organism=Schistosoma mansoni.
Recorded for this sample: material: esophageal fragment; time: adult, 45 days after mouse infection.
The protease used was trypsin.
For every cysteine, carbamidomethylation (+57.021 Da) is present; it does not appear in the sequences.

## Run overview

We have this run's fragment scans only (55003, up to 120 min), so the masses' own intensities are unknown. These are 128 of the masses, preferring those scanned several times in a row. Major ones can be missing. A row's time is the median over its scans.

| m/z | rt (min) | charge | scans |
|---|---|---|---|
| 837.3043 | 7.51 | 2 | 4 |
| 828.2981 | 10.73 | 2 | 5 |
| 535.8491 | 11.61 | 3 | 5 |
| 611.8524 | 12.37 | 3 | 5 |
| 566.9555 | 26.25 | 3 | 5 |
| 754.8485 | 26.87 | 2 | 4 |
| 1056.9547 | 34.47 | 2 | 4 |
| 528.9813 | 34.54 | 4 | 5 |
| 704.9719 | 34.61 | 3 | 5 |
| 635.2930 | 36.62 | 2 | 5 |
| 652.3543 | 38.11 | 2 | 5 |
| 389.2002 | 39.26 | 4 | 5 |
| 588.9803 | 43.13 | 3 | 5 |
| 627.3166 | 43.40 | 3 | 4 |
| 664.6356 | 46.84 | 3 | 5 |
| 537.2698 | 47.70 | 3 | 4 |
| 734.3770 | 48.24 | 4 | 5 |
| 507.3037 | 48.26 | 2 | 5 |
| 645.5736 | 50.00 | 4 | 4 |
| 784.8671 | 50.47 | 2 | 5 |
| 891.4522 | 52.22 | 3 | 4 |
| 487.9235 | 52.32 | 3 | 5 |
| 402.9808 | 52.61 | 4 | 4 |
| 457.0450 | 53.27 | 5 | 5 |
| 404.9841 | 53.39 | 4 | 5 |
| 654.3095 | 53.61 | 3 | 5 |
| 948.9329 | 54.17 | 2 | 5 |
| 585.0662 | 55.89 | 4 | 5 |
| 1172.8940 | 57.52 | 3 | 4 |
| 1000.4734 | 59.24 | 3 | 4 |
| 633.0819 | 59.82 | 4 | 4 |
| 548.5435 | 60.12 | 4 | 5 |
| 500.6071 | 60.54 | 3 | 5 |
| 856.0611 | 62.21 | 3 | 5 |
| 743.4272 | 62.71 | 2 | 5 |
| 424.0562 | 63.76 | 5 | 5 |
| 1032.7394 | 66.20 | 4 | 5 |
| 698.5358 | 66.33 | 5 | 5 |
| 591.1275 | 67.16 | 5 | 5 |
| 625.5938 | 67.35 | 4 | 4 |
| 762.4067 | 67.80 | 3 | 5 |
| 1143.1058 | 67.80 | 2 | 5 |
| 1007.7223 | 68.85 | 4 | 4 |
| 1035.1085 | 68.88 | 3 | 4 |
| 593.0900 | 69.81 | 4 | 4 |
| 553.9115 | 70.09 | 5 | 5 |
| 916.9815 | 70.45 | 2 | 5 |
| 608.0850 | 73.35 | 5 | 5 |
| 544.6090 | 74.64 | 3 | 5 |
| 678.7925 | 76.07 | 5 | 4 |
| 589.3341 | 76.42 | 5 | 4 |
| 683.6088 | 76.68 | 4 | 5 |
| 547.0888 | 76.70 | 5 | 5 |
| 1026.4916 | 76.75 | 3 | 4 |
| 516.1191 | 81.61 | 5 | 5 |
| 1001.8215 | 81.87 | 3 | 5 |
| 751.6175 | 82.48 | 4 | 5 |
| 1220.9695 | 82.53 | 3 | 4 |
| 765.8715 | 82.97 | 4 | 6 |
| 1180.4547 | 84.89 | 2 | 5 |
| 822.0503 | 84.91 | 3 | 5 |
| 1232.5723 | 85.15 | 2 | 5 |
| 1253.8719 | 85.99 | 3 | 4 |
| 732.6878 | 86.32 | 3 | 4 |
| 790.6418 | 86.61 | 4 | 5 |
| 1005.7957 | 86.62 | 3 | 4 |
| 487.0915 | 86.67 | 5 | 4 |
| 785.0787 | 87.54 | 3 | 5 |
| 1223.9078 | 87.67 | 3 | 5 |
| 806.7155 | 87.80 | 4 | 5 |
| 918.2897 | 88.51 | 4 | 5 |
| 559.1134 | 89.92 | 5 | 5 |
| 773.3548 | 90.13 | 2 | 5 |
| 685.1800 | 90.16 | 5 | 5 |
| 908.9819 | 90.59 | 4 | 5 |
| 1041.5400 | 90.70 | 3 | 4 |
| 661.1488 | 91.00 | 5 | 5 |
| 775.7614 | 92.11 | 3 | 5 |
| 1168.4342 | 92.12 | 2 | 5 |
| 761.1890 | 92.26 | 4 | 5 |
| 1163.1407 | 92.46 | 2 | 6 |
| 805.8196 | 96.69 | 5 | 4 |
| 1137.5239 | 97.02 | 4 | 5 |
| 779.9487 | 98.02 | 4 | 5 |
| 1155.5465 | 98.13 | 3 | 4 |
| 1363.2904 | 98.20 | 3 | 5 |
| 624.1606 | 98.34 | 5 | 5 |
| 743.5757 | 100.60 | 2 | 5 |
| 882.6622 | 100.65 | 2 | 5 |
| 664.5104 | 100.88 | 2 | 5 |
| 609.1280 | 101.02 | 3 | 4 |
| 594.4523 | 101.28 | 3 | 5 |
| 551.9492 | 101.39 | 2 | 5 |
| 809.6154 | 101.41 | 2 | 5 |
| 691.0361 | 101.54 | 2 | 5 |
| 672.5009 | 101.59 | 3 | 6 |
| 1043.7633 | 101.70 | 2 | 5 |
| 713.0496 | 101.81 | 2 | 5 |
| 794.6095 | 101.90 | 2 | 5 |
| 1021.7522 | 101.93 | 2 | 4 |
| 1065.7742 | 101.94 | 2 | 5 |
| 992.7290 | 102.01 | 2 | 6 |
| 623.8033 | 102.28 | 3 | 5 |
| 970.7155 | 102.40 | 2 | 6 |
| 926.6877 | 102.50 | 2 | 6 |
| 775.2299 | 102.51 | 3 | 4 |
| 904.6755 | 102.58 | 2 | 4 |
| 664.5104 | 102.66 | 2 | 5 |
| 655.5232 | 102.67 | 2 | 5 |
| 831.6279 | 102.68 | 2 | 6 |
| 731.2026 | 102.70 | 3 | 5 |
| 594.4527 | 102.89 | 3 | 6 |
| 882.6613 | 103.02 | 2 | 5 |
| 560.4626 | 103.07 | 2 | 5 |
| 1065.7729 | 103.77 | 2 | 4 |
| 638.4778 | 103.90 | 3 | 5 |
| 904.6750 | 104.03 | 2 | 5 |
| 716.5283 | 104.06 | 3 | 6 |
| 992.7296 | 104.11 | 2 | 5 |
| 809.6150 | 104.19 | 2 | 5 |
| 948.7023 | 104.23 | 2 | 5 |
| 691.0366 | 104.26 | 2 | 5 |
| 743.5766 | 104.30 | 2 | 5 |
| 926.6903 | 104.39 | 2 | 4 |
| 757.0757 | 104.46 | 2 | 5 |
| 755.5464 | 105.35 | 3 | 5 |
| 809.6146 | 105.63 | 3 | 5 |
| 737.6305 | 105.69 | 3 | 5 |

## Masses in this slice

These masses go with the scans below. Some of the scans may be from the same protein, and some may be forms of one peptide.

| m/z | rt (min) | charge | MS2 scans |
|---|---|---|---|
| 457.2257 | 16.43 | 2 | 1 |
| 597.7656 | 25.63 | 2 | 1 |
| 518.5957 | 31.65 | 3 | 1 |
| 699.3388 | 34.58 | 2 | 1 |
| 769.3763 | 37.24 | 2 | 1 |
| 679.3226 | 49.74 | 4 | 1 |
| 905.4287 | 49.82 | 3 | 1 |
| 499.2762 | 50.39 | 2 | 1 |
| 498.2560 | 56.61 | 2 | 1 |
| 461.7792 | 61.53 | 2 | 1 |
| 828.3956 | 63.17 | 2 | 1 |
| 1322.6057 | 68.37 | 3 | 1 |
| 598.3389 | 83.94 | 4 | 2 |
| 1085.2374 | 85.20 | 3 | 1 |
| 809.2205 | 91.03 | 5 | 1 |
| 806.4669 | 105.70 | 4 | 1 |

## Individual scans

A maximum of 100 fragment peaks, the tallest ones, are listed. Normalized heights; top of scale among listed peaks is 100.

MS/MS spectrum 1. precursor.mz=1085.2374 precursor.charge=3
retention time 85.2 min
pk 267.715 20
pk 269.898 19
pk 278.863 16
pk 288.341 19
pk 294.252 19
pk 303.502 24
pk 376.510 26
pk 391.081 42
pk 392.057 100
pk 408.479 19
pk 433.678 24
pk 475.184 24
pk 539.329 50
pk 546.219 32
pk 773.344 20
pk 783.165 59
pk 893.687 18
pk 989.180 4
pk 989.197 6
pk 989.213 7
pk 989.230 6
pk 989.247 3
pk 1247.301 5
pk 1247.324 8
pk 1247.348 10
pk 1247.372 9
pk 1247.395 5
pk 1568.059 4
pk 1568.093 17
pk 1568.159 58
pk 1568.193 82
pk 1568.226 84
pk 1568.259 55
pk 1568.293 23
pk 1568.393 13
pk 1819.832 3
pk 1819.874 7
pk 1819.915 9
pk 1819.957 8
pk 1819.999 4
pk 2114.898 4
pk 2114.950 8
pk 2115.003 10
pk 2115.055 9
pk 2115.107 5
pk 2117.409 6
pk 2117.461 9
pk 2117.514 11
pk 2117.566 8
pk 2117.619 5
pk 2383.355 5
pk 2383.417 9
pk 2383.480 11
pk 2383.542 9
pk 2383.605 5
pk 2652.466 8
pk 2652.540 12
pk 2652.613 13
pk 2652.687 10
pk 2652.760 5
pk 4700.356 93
Likeliest peptide: not identified

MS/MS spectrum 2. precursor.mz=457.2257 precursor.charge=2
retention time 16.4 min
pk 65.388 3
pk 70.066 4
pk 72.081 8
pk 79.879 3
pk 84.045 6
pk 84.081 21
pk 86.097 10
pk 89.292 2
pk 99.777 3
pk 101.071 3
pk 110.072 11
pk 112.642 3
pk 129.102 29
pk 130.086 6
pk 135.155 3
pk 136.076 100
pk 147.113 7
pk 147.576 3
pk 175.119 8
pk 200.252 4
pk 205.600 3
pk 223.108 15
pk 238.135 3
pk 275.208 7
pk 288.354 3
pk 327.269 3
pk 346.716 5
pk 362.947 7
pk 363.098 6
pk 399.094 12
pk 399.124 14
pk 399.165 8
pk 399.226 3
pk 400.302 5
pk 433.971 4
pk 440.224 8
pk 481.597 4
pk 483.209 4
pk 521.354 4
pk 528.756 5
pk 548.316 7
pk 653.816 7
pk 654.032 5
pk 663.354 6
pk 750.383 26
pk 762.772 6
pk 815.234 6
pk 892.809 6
Likeliest peptide: YSDCIKK, probability 99%
Protein: Putative DNAj (Hsp40) homolog, subfamily C, member (G4V985)
Matched peaks: 147.11 (y_1), 275.21 (y_2), 663.35 (y_5), 750.38 (y_6), 129.10 (y_1-H2O), 130.09 (y_1-NH3), 223.11 (a_2), 363.10 (int(SDC)), 84.08 (immonium K-NH3), 86.10 (immonium L/I), 136.08 (immonium Y)

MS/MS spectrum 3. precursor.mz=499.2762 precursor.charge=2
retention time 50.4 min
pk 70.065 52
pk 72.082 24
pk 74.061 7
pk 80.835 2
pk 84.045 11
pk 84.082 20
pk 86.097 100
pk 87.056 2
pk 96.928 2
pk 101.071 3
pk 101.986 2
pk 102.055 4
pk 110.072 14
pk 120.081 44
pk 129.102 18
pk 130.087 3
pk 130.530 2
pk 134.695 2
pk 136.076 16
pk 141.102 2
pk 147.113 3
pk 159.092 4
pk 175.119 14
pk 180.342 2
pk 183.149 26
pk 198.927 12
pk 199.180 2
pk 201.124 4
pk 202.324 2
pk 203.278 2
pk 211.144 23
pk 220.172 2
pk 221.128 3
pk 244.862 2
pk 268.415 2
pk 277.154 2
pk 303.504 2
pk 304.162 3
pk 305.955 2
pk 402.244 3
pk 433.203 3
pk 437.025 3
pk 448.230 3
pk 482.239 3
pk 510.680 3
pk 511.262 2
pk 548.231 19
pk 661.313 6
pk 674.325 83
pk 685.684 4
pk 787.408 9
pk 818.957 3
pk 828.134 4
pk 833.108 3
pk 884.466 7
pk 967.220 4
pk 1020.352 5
Likeliest peptide: LPLPESWR, probability 95%
Protein: UPF0160 protein MYG1, mitochondrial (A0A5K4EZL1)
Matched peaks: 175.12 (y_1), 448.23 (y_3), 674.33 (y_5), 787.41 (y_6), 884.47 (y_7), 211.14 (b_2), 183.15 (a_2), 70.07 (immonium P), 84.05 (immonium E-H2O), 86.10 (immonium L/I), 102.06 (immonium E), 159.09 (immonium W)

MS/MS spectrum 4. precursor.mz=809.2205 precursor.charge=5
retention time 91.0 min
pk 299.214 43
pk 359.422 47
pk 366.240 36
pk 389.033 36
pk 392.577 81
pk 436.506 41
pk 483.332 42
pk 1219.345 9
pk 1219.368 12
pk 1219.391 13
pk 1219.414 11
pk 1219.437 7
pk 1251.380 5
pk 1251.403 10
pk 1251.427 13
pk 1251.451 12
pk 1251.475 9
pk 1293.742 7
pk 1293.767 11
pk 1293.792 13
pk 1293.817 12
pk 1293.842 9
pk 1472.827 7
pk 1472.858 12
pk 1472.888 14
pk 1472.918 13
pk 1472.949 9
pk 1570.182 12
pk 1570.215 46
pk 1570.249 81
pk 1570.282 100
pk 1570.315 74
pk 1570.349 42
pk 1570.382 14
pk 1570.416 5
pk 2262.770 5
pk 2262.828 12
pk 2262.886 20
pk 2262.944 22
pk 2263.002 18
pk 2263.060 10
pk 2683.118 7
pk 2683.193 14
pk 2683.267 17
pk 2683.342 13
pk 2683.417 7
Likeliest peptide: no reliable match

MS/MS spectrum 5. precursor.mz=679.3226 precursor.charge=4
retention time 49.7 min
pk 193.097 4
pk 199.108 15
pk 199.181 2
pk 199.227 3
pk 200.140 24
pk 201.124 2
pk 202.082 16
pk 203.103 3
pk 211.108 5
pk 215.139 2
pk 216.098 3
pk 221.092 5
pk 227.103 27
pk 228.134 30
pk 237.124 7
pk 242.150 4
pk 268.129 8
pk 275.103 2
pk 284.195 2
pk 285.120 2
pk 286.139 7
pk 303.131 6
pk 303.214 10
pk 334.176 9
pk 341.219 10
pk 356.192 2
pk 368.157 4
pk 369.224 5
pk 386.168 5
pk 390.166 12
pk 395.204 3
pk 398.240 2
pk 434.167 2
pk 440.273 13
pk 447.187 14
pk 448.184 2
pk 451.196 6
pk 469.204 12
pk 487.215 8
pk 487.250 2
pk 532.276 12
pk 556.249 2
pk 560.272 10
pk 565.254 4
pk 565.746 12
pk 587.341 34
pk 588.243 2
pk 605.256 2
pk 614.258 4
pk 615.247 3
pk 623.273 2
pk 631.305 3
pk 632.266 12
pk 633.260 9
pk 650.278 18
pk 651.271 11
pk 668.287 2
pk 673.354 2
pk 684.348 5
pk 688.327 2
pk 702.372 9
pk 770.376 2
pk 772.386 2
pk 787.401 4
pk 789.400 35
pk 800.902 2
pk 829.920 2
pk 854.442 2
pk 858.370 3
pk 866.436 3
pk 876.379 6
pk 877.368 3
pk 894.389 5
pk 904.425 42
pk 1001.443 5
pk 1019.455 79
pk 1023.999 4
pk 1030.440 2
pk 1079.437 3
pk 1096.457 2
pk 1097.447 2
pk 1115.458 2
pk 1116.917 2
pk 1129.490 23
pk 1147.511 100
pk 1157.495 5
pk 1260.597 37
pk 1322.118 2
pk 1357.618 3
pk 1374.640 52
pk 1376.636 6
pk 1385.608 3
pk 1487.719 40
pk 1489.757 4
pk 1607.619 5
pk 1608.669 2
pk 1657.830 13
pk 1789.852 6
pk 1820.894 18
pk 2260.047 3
Likeliest peptide: SNTTTYPEYGIINIQDDSDFHKR, probability 99%
Protein: Mitochondrial thioredoxin (Q58HK3)
Matched peaks: 303.21 (y_2), 440.27 (y_3), 587.34 (y_4), 702.37 (y_5), 789.40 (y_6), 395.20 (y_6²⁺), 904.43 (y_7), 1019.46 (y_8), 1147.51 (y_9), 1260.60 (y_10), 1374.64 (y_11), 1487.72 (y_12), 800.90 (y_13²⁺), 1657.83 (y_14), 1820.89 (y_15), 1024.00 (y_17²⁺), 202.08 (b_2), 303.13 (b_3), 668.29 (b_6), 894.39 (b_8), 1001.44 (y_8-H2O), 565.25 (y_9-H2O²⁺), 565.75 (y_9-NH3²⁺), 1357.62 (y_11-NH3), 285.12 (b_3-H2O), 386.17 (b_4-H2O), 487.22 (b_5-H2O), 650.28 (b_6-H2O), 876.38 (b_8-H2O), 1096.46 (b_10-H2O), 1097.45 (b_10-NH3), 193.10 (int(YG-CO)), 199.11 (int(PE-CO)), 200.14 (int(IN-CO)), 203.10 (int(TT)), 216.10 (int(NT)), 221.09 (int(YG)), 227.10 (int(PE)), 228.13 (int(IN)), 242.15 (int(IQ)), 284.20 (int(GII)), 334.18 (int(YGI)), 341.22 (int(IIN)), 356.19 (int(NIQ)), 390.17 (int(YPE)), 398.24 (int(GIIN)), 447.19 (int(PEYG)), 560.27 (int(PEYGI)), 673.35 (int(PEYGII))

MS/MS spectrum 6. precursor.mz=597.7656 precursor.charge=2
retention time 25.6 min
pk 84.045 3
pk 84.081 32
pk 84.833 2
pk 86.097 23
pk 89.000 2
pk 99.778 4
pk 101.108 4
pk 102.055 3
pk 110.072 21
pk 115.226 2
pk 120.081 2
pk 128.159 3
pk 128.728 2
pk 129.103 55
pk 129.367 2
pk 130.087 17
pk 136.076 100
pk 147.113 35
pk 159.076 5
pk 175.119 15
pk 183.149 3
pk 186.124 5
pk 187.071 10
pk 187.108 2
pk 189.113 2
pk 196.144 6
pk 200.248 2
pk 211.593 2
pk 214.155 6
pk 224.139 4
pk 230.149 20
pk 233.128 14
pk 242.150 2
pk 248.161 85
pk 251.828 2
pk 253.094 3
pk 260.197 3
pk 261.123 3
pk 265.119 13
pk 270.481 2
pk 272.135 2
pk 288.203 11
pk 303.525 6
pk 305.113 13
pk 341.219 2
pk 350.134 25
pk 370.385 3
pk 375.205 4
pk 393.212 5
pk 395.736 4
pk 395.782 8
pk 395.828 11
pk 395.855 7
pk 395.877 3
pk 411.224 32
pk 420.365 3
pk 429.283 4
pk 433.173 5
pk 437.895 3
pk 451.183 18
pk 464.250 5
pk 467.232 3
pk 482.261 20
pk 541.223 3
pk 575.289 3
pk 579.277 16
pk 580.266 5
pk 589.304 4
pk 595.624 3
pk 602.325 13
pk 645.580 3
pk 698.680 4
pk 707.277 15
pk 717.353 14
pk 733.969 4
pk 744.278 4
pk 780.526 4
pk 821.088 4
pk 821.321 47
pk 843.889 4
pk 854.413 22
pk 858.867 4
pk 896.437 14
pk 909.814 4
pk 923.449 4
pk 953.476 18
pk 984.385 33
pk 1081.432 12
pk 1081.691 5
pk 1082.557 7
Likeliest peptide: LPYNCENER, probability 70%
Protein: Ubiquitin-like domain-containing protein (A0A3Q0KUH2), if the peptide is right
Matched peaks: 175.12 (y_1), 707.28 (y_5), 821.32 (y_6), 984.39 (y_7), 1081.43 (y_8), 541.22 (y_8²⁺), 265.12 (y_4-H2O²⁺), 183.15 (a_2), 84.05 (immonium E-H2O), 86.10 (immonium L/I), 102.06 (immonium E), 136.08 (immonium Y)

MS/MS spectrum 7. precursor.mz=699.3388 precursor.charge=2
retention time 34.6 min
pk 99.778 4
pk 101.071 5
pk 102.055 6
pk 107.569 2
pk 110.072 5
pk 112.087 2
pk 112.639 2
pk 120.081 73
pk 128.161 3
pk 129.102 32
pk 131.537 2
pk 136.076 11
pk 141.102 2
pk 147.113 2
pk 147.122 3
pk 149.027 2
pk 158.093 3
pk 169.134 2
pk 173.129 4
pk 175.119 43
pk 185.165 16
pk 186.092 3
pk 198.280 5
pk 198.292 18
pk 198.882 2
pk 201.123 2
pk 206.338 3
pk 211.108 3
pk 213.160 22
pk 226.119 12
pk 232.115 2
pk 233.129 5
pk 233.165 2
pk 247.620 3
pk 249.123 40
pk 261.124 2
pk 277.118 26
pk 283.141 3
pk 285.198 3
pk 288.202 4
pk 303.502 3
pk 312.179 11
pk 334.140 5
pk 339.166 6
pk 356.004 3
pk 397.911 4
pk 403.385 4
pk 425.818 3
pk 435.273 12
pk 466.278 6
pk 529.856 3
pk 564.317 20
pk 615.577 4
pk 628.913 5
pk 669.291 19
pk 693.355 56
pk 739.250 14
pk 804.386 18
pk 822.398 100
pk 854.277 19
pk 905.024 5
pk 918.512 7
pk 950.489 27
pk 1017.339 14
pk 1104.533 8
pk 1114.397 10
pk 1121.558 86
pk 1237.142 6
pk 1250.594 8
Likeliest peptide: FEGNKEEEFIR, probability 99%
Protein: Mitochondrial thioredoxin (Q58HK3)
Matched peaks: 175.12 (y_1), 288.20 (y_2), 435.27 (y_3), 564.32 (y_4), 693.36 (y_5), 822.40 (y_6), 950.49 (y_7), 1121.56 (y_9), 1250.59 (y_10), 277.12 (b_2), 334.14 (b_3), 158.09 (y_1-NH3), 804.39 (y_6-H2O), 1104.53 (y_9-NH3), 249.12 (a_2), 102.06 (immonium E), 112.09 (immonium R-NH3), 120.08 (immonium F)

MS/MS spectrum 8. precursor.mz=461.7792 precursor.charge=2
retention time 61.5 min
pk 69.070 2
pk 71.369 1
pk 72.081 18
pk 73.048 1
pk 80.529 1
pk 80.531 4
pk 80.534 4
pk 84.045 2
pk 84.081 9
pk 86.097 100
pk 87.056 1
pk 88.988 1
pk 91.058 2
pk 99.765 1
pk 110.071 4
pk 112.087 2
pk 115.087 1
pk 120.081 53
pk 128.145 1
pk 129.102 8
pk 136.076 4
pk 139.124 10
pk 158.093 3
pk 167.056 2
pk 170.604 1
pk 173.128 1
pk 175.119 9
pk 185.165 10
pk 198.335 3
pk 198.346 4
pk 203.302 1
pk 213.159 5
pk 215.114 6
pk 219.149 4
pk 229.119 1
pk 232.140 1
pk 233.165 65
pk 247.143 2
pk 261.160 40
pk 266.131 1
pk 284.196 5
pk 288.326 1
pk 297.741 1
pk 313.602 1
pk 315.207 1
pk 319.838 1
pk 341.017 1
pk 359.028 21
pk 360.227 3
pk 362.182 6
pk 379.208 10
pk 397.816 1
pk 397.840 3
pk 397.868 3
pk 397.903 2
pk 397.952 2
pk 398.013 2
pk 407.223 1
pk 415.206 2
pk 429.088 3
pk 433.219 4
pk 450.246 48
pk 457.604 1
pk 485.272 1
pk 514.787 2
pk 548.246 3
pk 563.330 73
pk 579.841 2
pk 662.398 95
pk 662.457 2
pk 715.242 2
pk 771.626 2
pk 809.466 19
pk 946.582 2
Likeliest peptide: LFVIAFGR, probability 99%
Protein: Carboxypeptidase N catalytic chain (A0A3Q0KU19)
Matched peaks: 175.12 (y_1), 232.14 (y_2), 379.21 (y_3), 450.25 (y_4), 563.33 (y_5), 662.40 (y_6), 809.47 (y_7), 261.16 (b_2), 360.23 (b_3), 158.09 (y_1-NH3), 215.11 (y_2-NH3), 362.18 (y_3-NH3), 433.22 (y_4-NH3), 233.17 (a_2), 185.17 (int(VI-CO)), 213.16 (int(VI)), 219.15 (int(FV-CO)), 247.14 (int(FV)), 284.20 (int(VIA)), 72.08 (immonium V), 86.10 (immonium L/I), 112.09 (immonium R-NH3), 120.08 (immonium F)

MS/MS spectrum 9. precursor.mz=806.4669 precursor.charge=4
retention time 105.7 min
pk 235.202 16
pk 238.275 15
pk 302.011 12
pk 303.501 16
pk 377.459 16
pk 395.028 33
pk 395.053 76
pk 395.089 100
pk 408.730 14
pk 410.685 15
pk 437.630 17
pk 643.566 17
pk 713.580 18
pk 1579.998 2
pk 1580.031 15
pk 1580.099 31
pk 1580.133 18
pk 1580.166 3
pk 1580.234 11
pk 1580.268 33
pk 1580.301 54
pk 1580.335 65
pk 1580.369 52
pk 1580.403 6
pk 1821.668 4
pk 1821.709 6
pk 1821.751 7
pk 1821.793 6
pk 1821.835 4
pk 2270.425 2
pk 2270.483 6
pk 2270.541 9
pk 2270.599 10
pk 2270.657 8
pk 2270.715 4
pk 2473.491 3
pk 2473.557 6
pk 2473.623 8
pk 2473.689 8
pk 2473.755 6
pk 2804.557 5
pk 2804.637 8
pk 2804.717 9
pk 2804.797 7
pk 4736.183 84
Likeliest peptide: unknown

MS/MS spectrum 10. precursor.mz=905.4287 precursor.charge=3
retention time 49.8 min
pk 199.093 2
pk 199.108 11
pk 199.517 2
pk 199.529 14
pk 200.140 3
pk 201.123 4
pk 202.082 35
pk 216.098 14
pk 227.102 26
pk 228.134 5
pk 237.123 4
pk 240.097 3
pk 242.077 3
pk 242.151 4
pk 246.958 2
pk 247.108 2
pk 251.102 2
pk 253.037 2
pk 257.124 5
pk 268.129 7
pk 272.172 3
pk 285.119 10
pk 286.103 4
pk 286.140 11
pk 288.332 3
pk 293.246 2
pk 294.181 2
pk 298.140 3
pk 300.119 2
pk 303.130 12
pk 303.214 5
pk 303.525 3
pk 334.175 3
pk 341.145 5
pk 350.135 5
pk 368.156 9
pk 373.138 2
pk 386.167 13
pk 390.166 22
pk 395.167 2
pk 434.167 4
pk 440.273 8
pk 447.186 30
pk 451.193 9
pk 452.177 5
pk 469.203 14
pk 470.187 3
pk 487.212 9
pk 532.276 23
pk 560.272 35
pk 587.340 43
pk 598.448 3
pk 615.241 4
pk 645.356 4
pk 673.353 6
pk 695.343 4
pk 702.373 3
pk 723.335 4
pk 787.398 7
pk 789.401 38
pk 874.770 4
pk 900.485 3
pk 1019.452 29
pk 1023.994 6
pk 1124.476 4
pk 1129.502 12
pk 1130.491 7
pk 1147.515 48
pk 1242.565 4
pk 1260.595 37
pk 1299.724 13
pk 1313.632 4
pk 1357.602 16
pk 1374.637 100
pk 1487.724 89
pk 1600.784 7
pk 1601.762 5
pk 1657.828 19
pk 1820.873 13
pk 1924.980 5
Same neutral mass as scan 5, in a different charge state and at about the same time. The peaks in common include scan 5's y_6, y_8, y_9, y_10, y_11, y_12, y_14 and y_17²⁺.
Likeliest peptide: SNTTTYPEYGIINIQDDSDFHKR, probability 99%
Protein: Mitochondrial thioredoxin (Q58HK3)
Matched peaks: 303.21 (y_2), 440.27 (y_3), 587.34 (y_4), 702.37 (y_5), 789.40 (y_6), 1019.45 (y_8), 1147.52 (y_9), 1260.60 (y_10), 1374.64 (y_11), 1487.72 (y_12), 1657.83 (y_14), 1023.99 (y_17²⁺), 202.08 (b_2), 303.13 (b_3), 1129.50 (y_9-H2O), 1130.49 (y_9-NH3), 1357.60 (y_11-NH3), 285.12 (b_3-H2O), 286.10 (b_3-NH3), 386.17 (b_4-H2O), 487.21 (b_5-H2O), 199.11 (int(PE-CO)), 200.14 (int(IN-CO)), 216.10 (int(NT)), 227.10 (int(PE)), 228.13 (int(IN)), 242.15 (int(IQ)), 334.18 (int(YGI)), 350.14 (int(EYG)), 390.17 (int(YPE)), 447.19 (int(PEYG)), 560.27 (int(PEYGI)), 673.35 (int(PEYGII))

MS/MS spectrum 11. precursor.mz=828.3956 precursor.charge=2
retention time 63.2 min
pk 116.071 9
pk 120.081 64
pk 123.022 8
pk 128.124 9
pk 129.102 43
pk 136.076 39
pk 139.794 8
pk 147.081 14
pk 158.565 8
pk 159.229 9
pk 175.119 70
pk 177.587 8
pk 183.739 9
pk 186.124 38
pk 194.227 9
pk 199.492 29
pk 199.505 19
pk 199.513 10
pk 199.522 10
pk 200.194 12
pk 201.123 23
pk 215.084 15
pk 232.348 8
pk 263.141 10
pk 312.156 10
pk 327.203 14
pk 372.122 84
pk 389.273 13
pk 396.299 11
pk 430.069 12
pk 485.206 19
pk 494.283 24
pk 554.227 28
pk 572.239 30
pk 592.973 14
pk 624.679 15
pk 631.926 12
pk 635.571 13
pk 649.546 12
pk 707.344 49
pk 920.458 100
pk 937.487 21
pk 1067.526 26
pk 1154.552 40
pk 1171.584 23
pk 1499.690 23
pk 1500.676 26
Likeliest peptide: unidentified

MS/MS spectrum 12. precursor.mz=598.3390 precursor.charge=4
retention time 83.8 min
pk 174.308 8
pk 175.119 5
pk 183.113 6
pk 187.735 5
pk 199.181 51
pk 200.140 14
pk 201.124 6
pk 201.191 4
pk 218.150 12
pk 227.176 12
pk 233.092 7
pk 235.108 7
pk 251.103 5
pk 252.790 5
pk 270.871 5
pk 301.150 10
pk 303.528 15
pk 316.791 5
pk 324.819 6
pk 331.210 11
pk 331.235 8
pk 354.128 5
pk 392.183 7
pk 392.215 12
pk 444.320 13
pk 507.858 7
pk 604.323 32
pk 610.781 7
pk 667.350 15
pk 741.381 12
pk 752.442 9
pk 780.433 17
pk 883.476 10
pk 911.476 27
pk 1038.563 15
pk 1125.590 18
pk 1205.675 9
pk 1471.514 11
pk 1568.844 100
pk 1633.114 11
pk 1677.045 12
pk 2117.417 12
Likeliest peptide: ILGPRLENIMKSYMNSVLLAK, probability 90%
Protein: Mitochondrial thioredoxin (Q58HK3)
Matched peaks: 218.15 (y_2), 331.24 (y_3), 444.32 (y_4), 1038.56 (y_9), 1125.59 (y_10), 227.18 (b_2), 200.14 (y_2-H2O), 201.12 (y_2-NH3), 199.18 (a_2), 301.15 (int(NSV))

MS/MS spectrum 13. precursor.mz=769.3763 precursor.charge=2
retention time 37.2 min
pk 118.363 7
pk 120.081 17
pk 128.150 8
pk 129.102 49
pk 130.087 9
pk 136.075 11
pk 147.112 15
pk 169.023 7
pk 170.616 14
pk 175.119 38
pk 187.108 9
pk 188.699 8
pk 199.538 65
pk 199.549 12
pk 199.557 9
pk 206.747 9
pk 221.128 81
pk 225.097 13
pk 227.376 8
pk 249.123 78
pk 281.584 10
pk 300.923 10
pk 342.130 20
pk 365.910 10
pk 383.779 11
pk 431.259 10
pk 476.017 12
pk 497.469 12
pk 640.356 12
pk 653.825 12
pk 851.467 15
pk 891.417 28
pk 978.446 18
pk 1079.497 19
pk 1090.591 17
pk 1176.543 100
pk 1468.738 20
Likeliest peptide: TFLPTSNSVSNNEK, probability 90%
Protein: Myotubularin-related protein 13 (A0A5K4FEI8)
Matched peaks: 147.11 (y_1), 891.42 (y_8), 978.45 (y_9), 1079.50 (y_10), 1176.54 (y_11), 249.12 (b_2), 129.10 (y_1-H2O), 130.09 (y_1-NH3), 221.13 (a_2), 187.11 (int(SV)), 120.08 (immonium F)

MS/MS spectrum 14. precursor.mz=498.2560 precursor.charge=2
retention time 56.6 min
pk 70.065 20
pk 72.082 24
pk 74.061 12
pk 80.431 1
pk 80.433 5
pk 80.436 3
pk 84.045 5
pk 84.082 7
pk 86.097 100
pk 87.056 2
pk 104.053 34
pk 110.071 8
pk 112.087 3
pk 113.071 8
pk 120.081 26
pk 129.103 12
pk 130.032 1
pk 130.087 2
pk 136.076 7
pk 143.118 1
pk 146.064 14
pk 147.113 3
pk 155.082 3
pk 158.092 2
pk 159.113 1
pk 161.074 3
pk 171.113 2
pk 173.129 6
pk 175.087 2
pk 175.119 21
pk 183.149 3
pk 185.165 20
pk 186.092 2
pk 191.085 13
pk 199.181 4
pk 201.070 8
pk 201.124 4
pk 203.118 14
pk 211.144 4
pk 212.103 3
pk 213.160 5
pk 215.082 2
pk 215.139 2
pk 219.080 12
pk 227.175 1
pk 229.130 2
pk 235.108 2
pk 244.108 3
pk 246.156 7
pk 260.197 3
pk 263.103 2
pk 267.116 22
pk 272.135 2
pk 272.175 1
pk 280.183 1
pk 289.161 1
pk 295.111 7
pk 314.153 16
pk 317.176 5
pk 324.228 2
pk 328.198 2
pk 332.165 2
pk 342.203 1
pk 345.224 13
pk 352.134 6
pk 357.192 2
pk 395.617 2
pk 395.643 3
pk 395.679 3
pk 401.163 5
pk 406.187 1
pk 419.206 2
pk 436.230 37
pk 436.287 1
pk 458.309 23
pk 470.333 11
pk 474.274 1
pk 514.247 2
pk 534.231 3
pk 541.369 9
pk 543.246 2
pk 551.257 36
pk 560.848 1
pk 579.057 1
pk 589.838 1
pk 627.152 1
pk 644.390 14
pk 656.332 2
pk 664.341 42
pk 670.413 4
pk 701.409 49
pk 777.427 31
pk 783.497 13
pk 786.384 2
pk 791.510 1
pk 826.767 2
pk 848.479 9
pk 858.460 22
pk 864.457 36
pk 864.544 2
Likeliest peptide: MSLLDFNR, probability 90%
Protein: Putative DNAj (Hsp40) homolog, subfamily C, member (G4V985)
Matched peaks: 175.12 (y_1), 289.16 (y_2), 436.23 (y_3), 551.26 (y_4), 664.34 (y_5), 777.43 (y_6), 864.46 (y_7), 219.08 (b_2), 332.17 (b_3), 158.09 (y_1-NH3), 272.14 (y_2-NH3), 419.21 (y_3-NH3), 534.23 (y_4-NH3), 201.07 (b_2-H2O), 314.15 (b_3-H2O), 191.09 (a_2), 173.13 (int(SL-CO)), 199.18 (int(LL-CO)), 201.12 (int(SL)), 227.18 (int(LL)), 235.11 (int(DF-CO)), 263.10 (int(DF)), 342.20 (int(LLD)), 86.10 (immonium L/I), 87.06 (immonium N), 104.05 (immonium M), 112.09 (immonium R-NH3), 120.08 (immonium F)
Probable second peptide in the scan: LVLEAPLLK, charge 2, m/z 498.33; its peaks: 147.11 (y_1), 213.16 (b_2), 260.20 (y_2), 470.33 (y_4), 541.37 (y_5), 670.41 (y_6), 783.50 (y_7)

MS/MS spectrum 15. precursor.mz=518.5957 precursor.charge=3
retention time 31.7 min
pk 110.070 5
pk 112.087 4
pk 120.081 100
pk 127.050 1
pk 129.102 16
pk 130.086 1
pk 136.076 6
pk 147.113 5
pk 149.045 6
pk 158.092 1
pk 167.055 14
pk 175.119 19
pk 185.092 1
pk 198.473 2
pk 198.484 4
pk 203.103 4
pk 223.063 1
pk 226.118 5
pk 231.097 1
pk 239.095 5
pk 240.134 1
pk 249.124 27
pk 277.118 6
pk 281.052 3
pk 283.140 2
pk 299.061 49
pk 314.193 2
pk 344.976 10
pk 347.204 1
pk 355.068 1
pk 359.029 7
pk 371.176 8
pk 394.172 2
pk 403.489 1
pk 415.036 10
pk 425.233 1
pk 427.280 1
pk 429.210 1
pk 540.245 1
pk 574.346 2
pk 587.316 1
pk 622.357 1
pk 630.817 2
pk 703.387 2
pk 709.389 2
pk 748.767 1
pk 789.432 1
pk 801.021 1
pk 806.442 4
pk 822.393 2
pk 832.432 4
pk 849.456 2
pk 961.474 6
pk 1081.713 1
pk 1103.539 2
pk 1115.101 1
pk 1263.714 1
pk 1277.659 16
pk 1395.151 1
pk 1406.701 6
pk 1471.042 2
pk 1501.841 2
Compared with scan 7, this peptide measures about 156.10 Da heavier. Recurring here: scan 7's b_2 and y_1. Moved by the same mass: that scan's y_5 to 849.46 (y_6 here), y_9 to 1277.66 (y_10 here), y_10 to 1406.70 (y_11 here).
Likeliest peptide: FEGNKEEEFIRR, probability 90%
Protein: Mitochondrial thioredoxin (Q58HK3)
Matched peaks: 175.12 (y_1), 849.46 (y_6), 425.23 (y_6²⁺), 1277.66 (y_10), 1406.70 (y_11), 277.12 (b_2), 158.09 (y_1-NH3), 314.19 (y_2-NH3), 427.28 (y_3-NH3), 574.35 (y_4-NH3), 703.39 (y_5-NH3), 832.43 (y_6-NH3), 961.47 (y_7-NH3), 630.82 (y_10-NH3²⁺), 249.12 (a_2), 429.21 (int(EGNK)), 112.09 (immonium R-NH3), 120.08 (immonium F)

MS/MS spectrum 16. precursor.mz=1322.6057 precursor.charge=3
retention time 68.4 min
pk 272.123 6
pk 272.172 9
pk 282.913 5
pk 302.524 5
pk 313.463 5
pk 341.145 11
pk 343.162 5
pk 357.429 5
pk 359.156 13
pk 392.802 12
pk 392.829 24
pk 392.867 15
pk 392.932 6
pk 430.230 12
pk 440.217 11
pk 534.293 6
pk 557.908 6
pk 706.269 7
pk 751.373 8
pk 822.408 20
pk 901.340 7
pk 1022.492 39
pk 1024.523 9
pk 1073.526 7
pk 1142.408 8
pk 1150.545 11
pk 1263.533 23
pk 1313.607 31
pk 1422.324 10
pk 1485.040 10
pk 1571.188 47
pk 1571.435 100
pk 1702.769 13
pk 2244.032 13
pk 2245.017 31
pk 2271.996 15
Likeliest peptide: SVDGVPYCESVVQHYPESTEFQLYQAEAYINADR selected as M+1, probability 60%
Protein: Putative DNAj (Hsp40) homolog, subfamily C, member (G4V985), if the peptide is right
Matched peaks: 751.37 (y_6), 822.41 (y_7), 1022.49 (y_9), 1150.55 (y_10), 1313.61 (y_11), 2245.02 (y_19), 359.16 (b_4), 341.15 (b_4-H2O), 440.22 (b_5-H2O), 1702.77 (b_15-H2O), 272.12 (int(VDG))

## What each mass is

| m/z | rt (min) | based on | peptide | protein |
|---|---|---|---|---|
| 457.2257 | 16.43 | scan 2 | YSDCIKK | Putative DNAj (Hsp40) homolog, subfamily C, member (G4V985) |
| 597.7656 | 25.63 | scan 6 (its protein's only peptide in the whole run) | LPYNCENER (uncertain) | Ubiquitin-like domain-containing protein (A0A3Q0KUH2), if the peptide is right (rests on one peptide) |
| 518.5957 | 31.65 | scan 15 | FEGNKEEEFIRR | Mitochondrial thioredoxin (Q58HK3) |
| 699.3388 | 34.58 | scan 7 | FEGNKEEEFIR | Mitochondrial thioredoxin (Q58HK3) |
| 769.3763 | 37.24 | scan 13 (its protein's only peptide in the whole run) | TFLPTSNSVSNNEK | Myotubularin-related protein 13 (A0A5K4FEI8) (rests on one peptide) |
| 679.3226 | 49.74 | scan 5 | SNTTTYPEYGIINIQDDSDFHKR | Mitochondrial thioredoxin (Q58HK3) |
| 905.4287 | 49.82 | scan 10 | SNTTTYPEYGIINIQDDSDFHKR | Mitochondrial thioredoxin (Q58HK3) |
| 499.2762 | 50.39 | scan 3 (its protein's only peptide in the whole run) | LPLPESWR | UPF0160 protein MYG1, mitochondrial (A0A5K4EZL1) (rests on one peptide) |
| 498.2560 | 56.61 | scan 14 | MSLLDFNR | Putative DNAj (Hsp40) homolog, subfamily C, member (G4V985) |
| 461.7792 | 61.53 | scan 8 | LFVIAFGR | Carboxypeptidase N catalytic chain (A0A3Q0KU19) |
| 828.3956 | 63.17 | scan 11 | unlabelled | - |
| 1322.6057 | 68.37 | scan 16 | SVDGVPYCESVVQHYPESTEFQLYQAEAYINADR selected as M+1 (uncertain) | Putative DNAj (Hsp40) homolog, subfamily C, member (G4V985), if the peptide is right |
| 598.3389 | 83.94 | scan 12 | ILGPRLENIMKSYMNSVLLAK | Mitochondrial thioredoxin (Q58HK3) |
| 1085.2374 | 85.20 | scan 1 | unlabelled | - |
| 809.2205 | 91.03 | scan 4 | unlabelled | - |
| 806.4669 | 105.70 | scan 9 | unlabelled | - |

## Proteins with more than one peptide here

- Scans 2 and 14: 2 peptides of Putative DNAj (Hsp40) homolog, subfamily C, member (G4V985). These scans cover residues 82-89 and 271-277 of its 486 residues. Scan 16 may belong here too.
- Scans 5, 7, 10, 12 and 15: 4 peptides of Mitochondrial thioredoxin (Q58HK3). These scans cover residues 29-51, 73-93 and 126-137 of its 147 residues.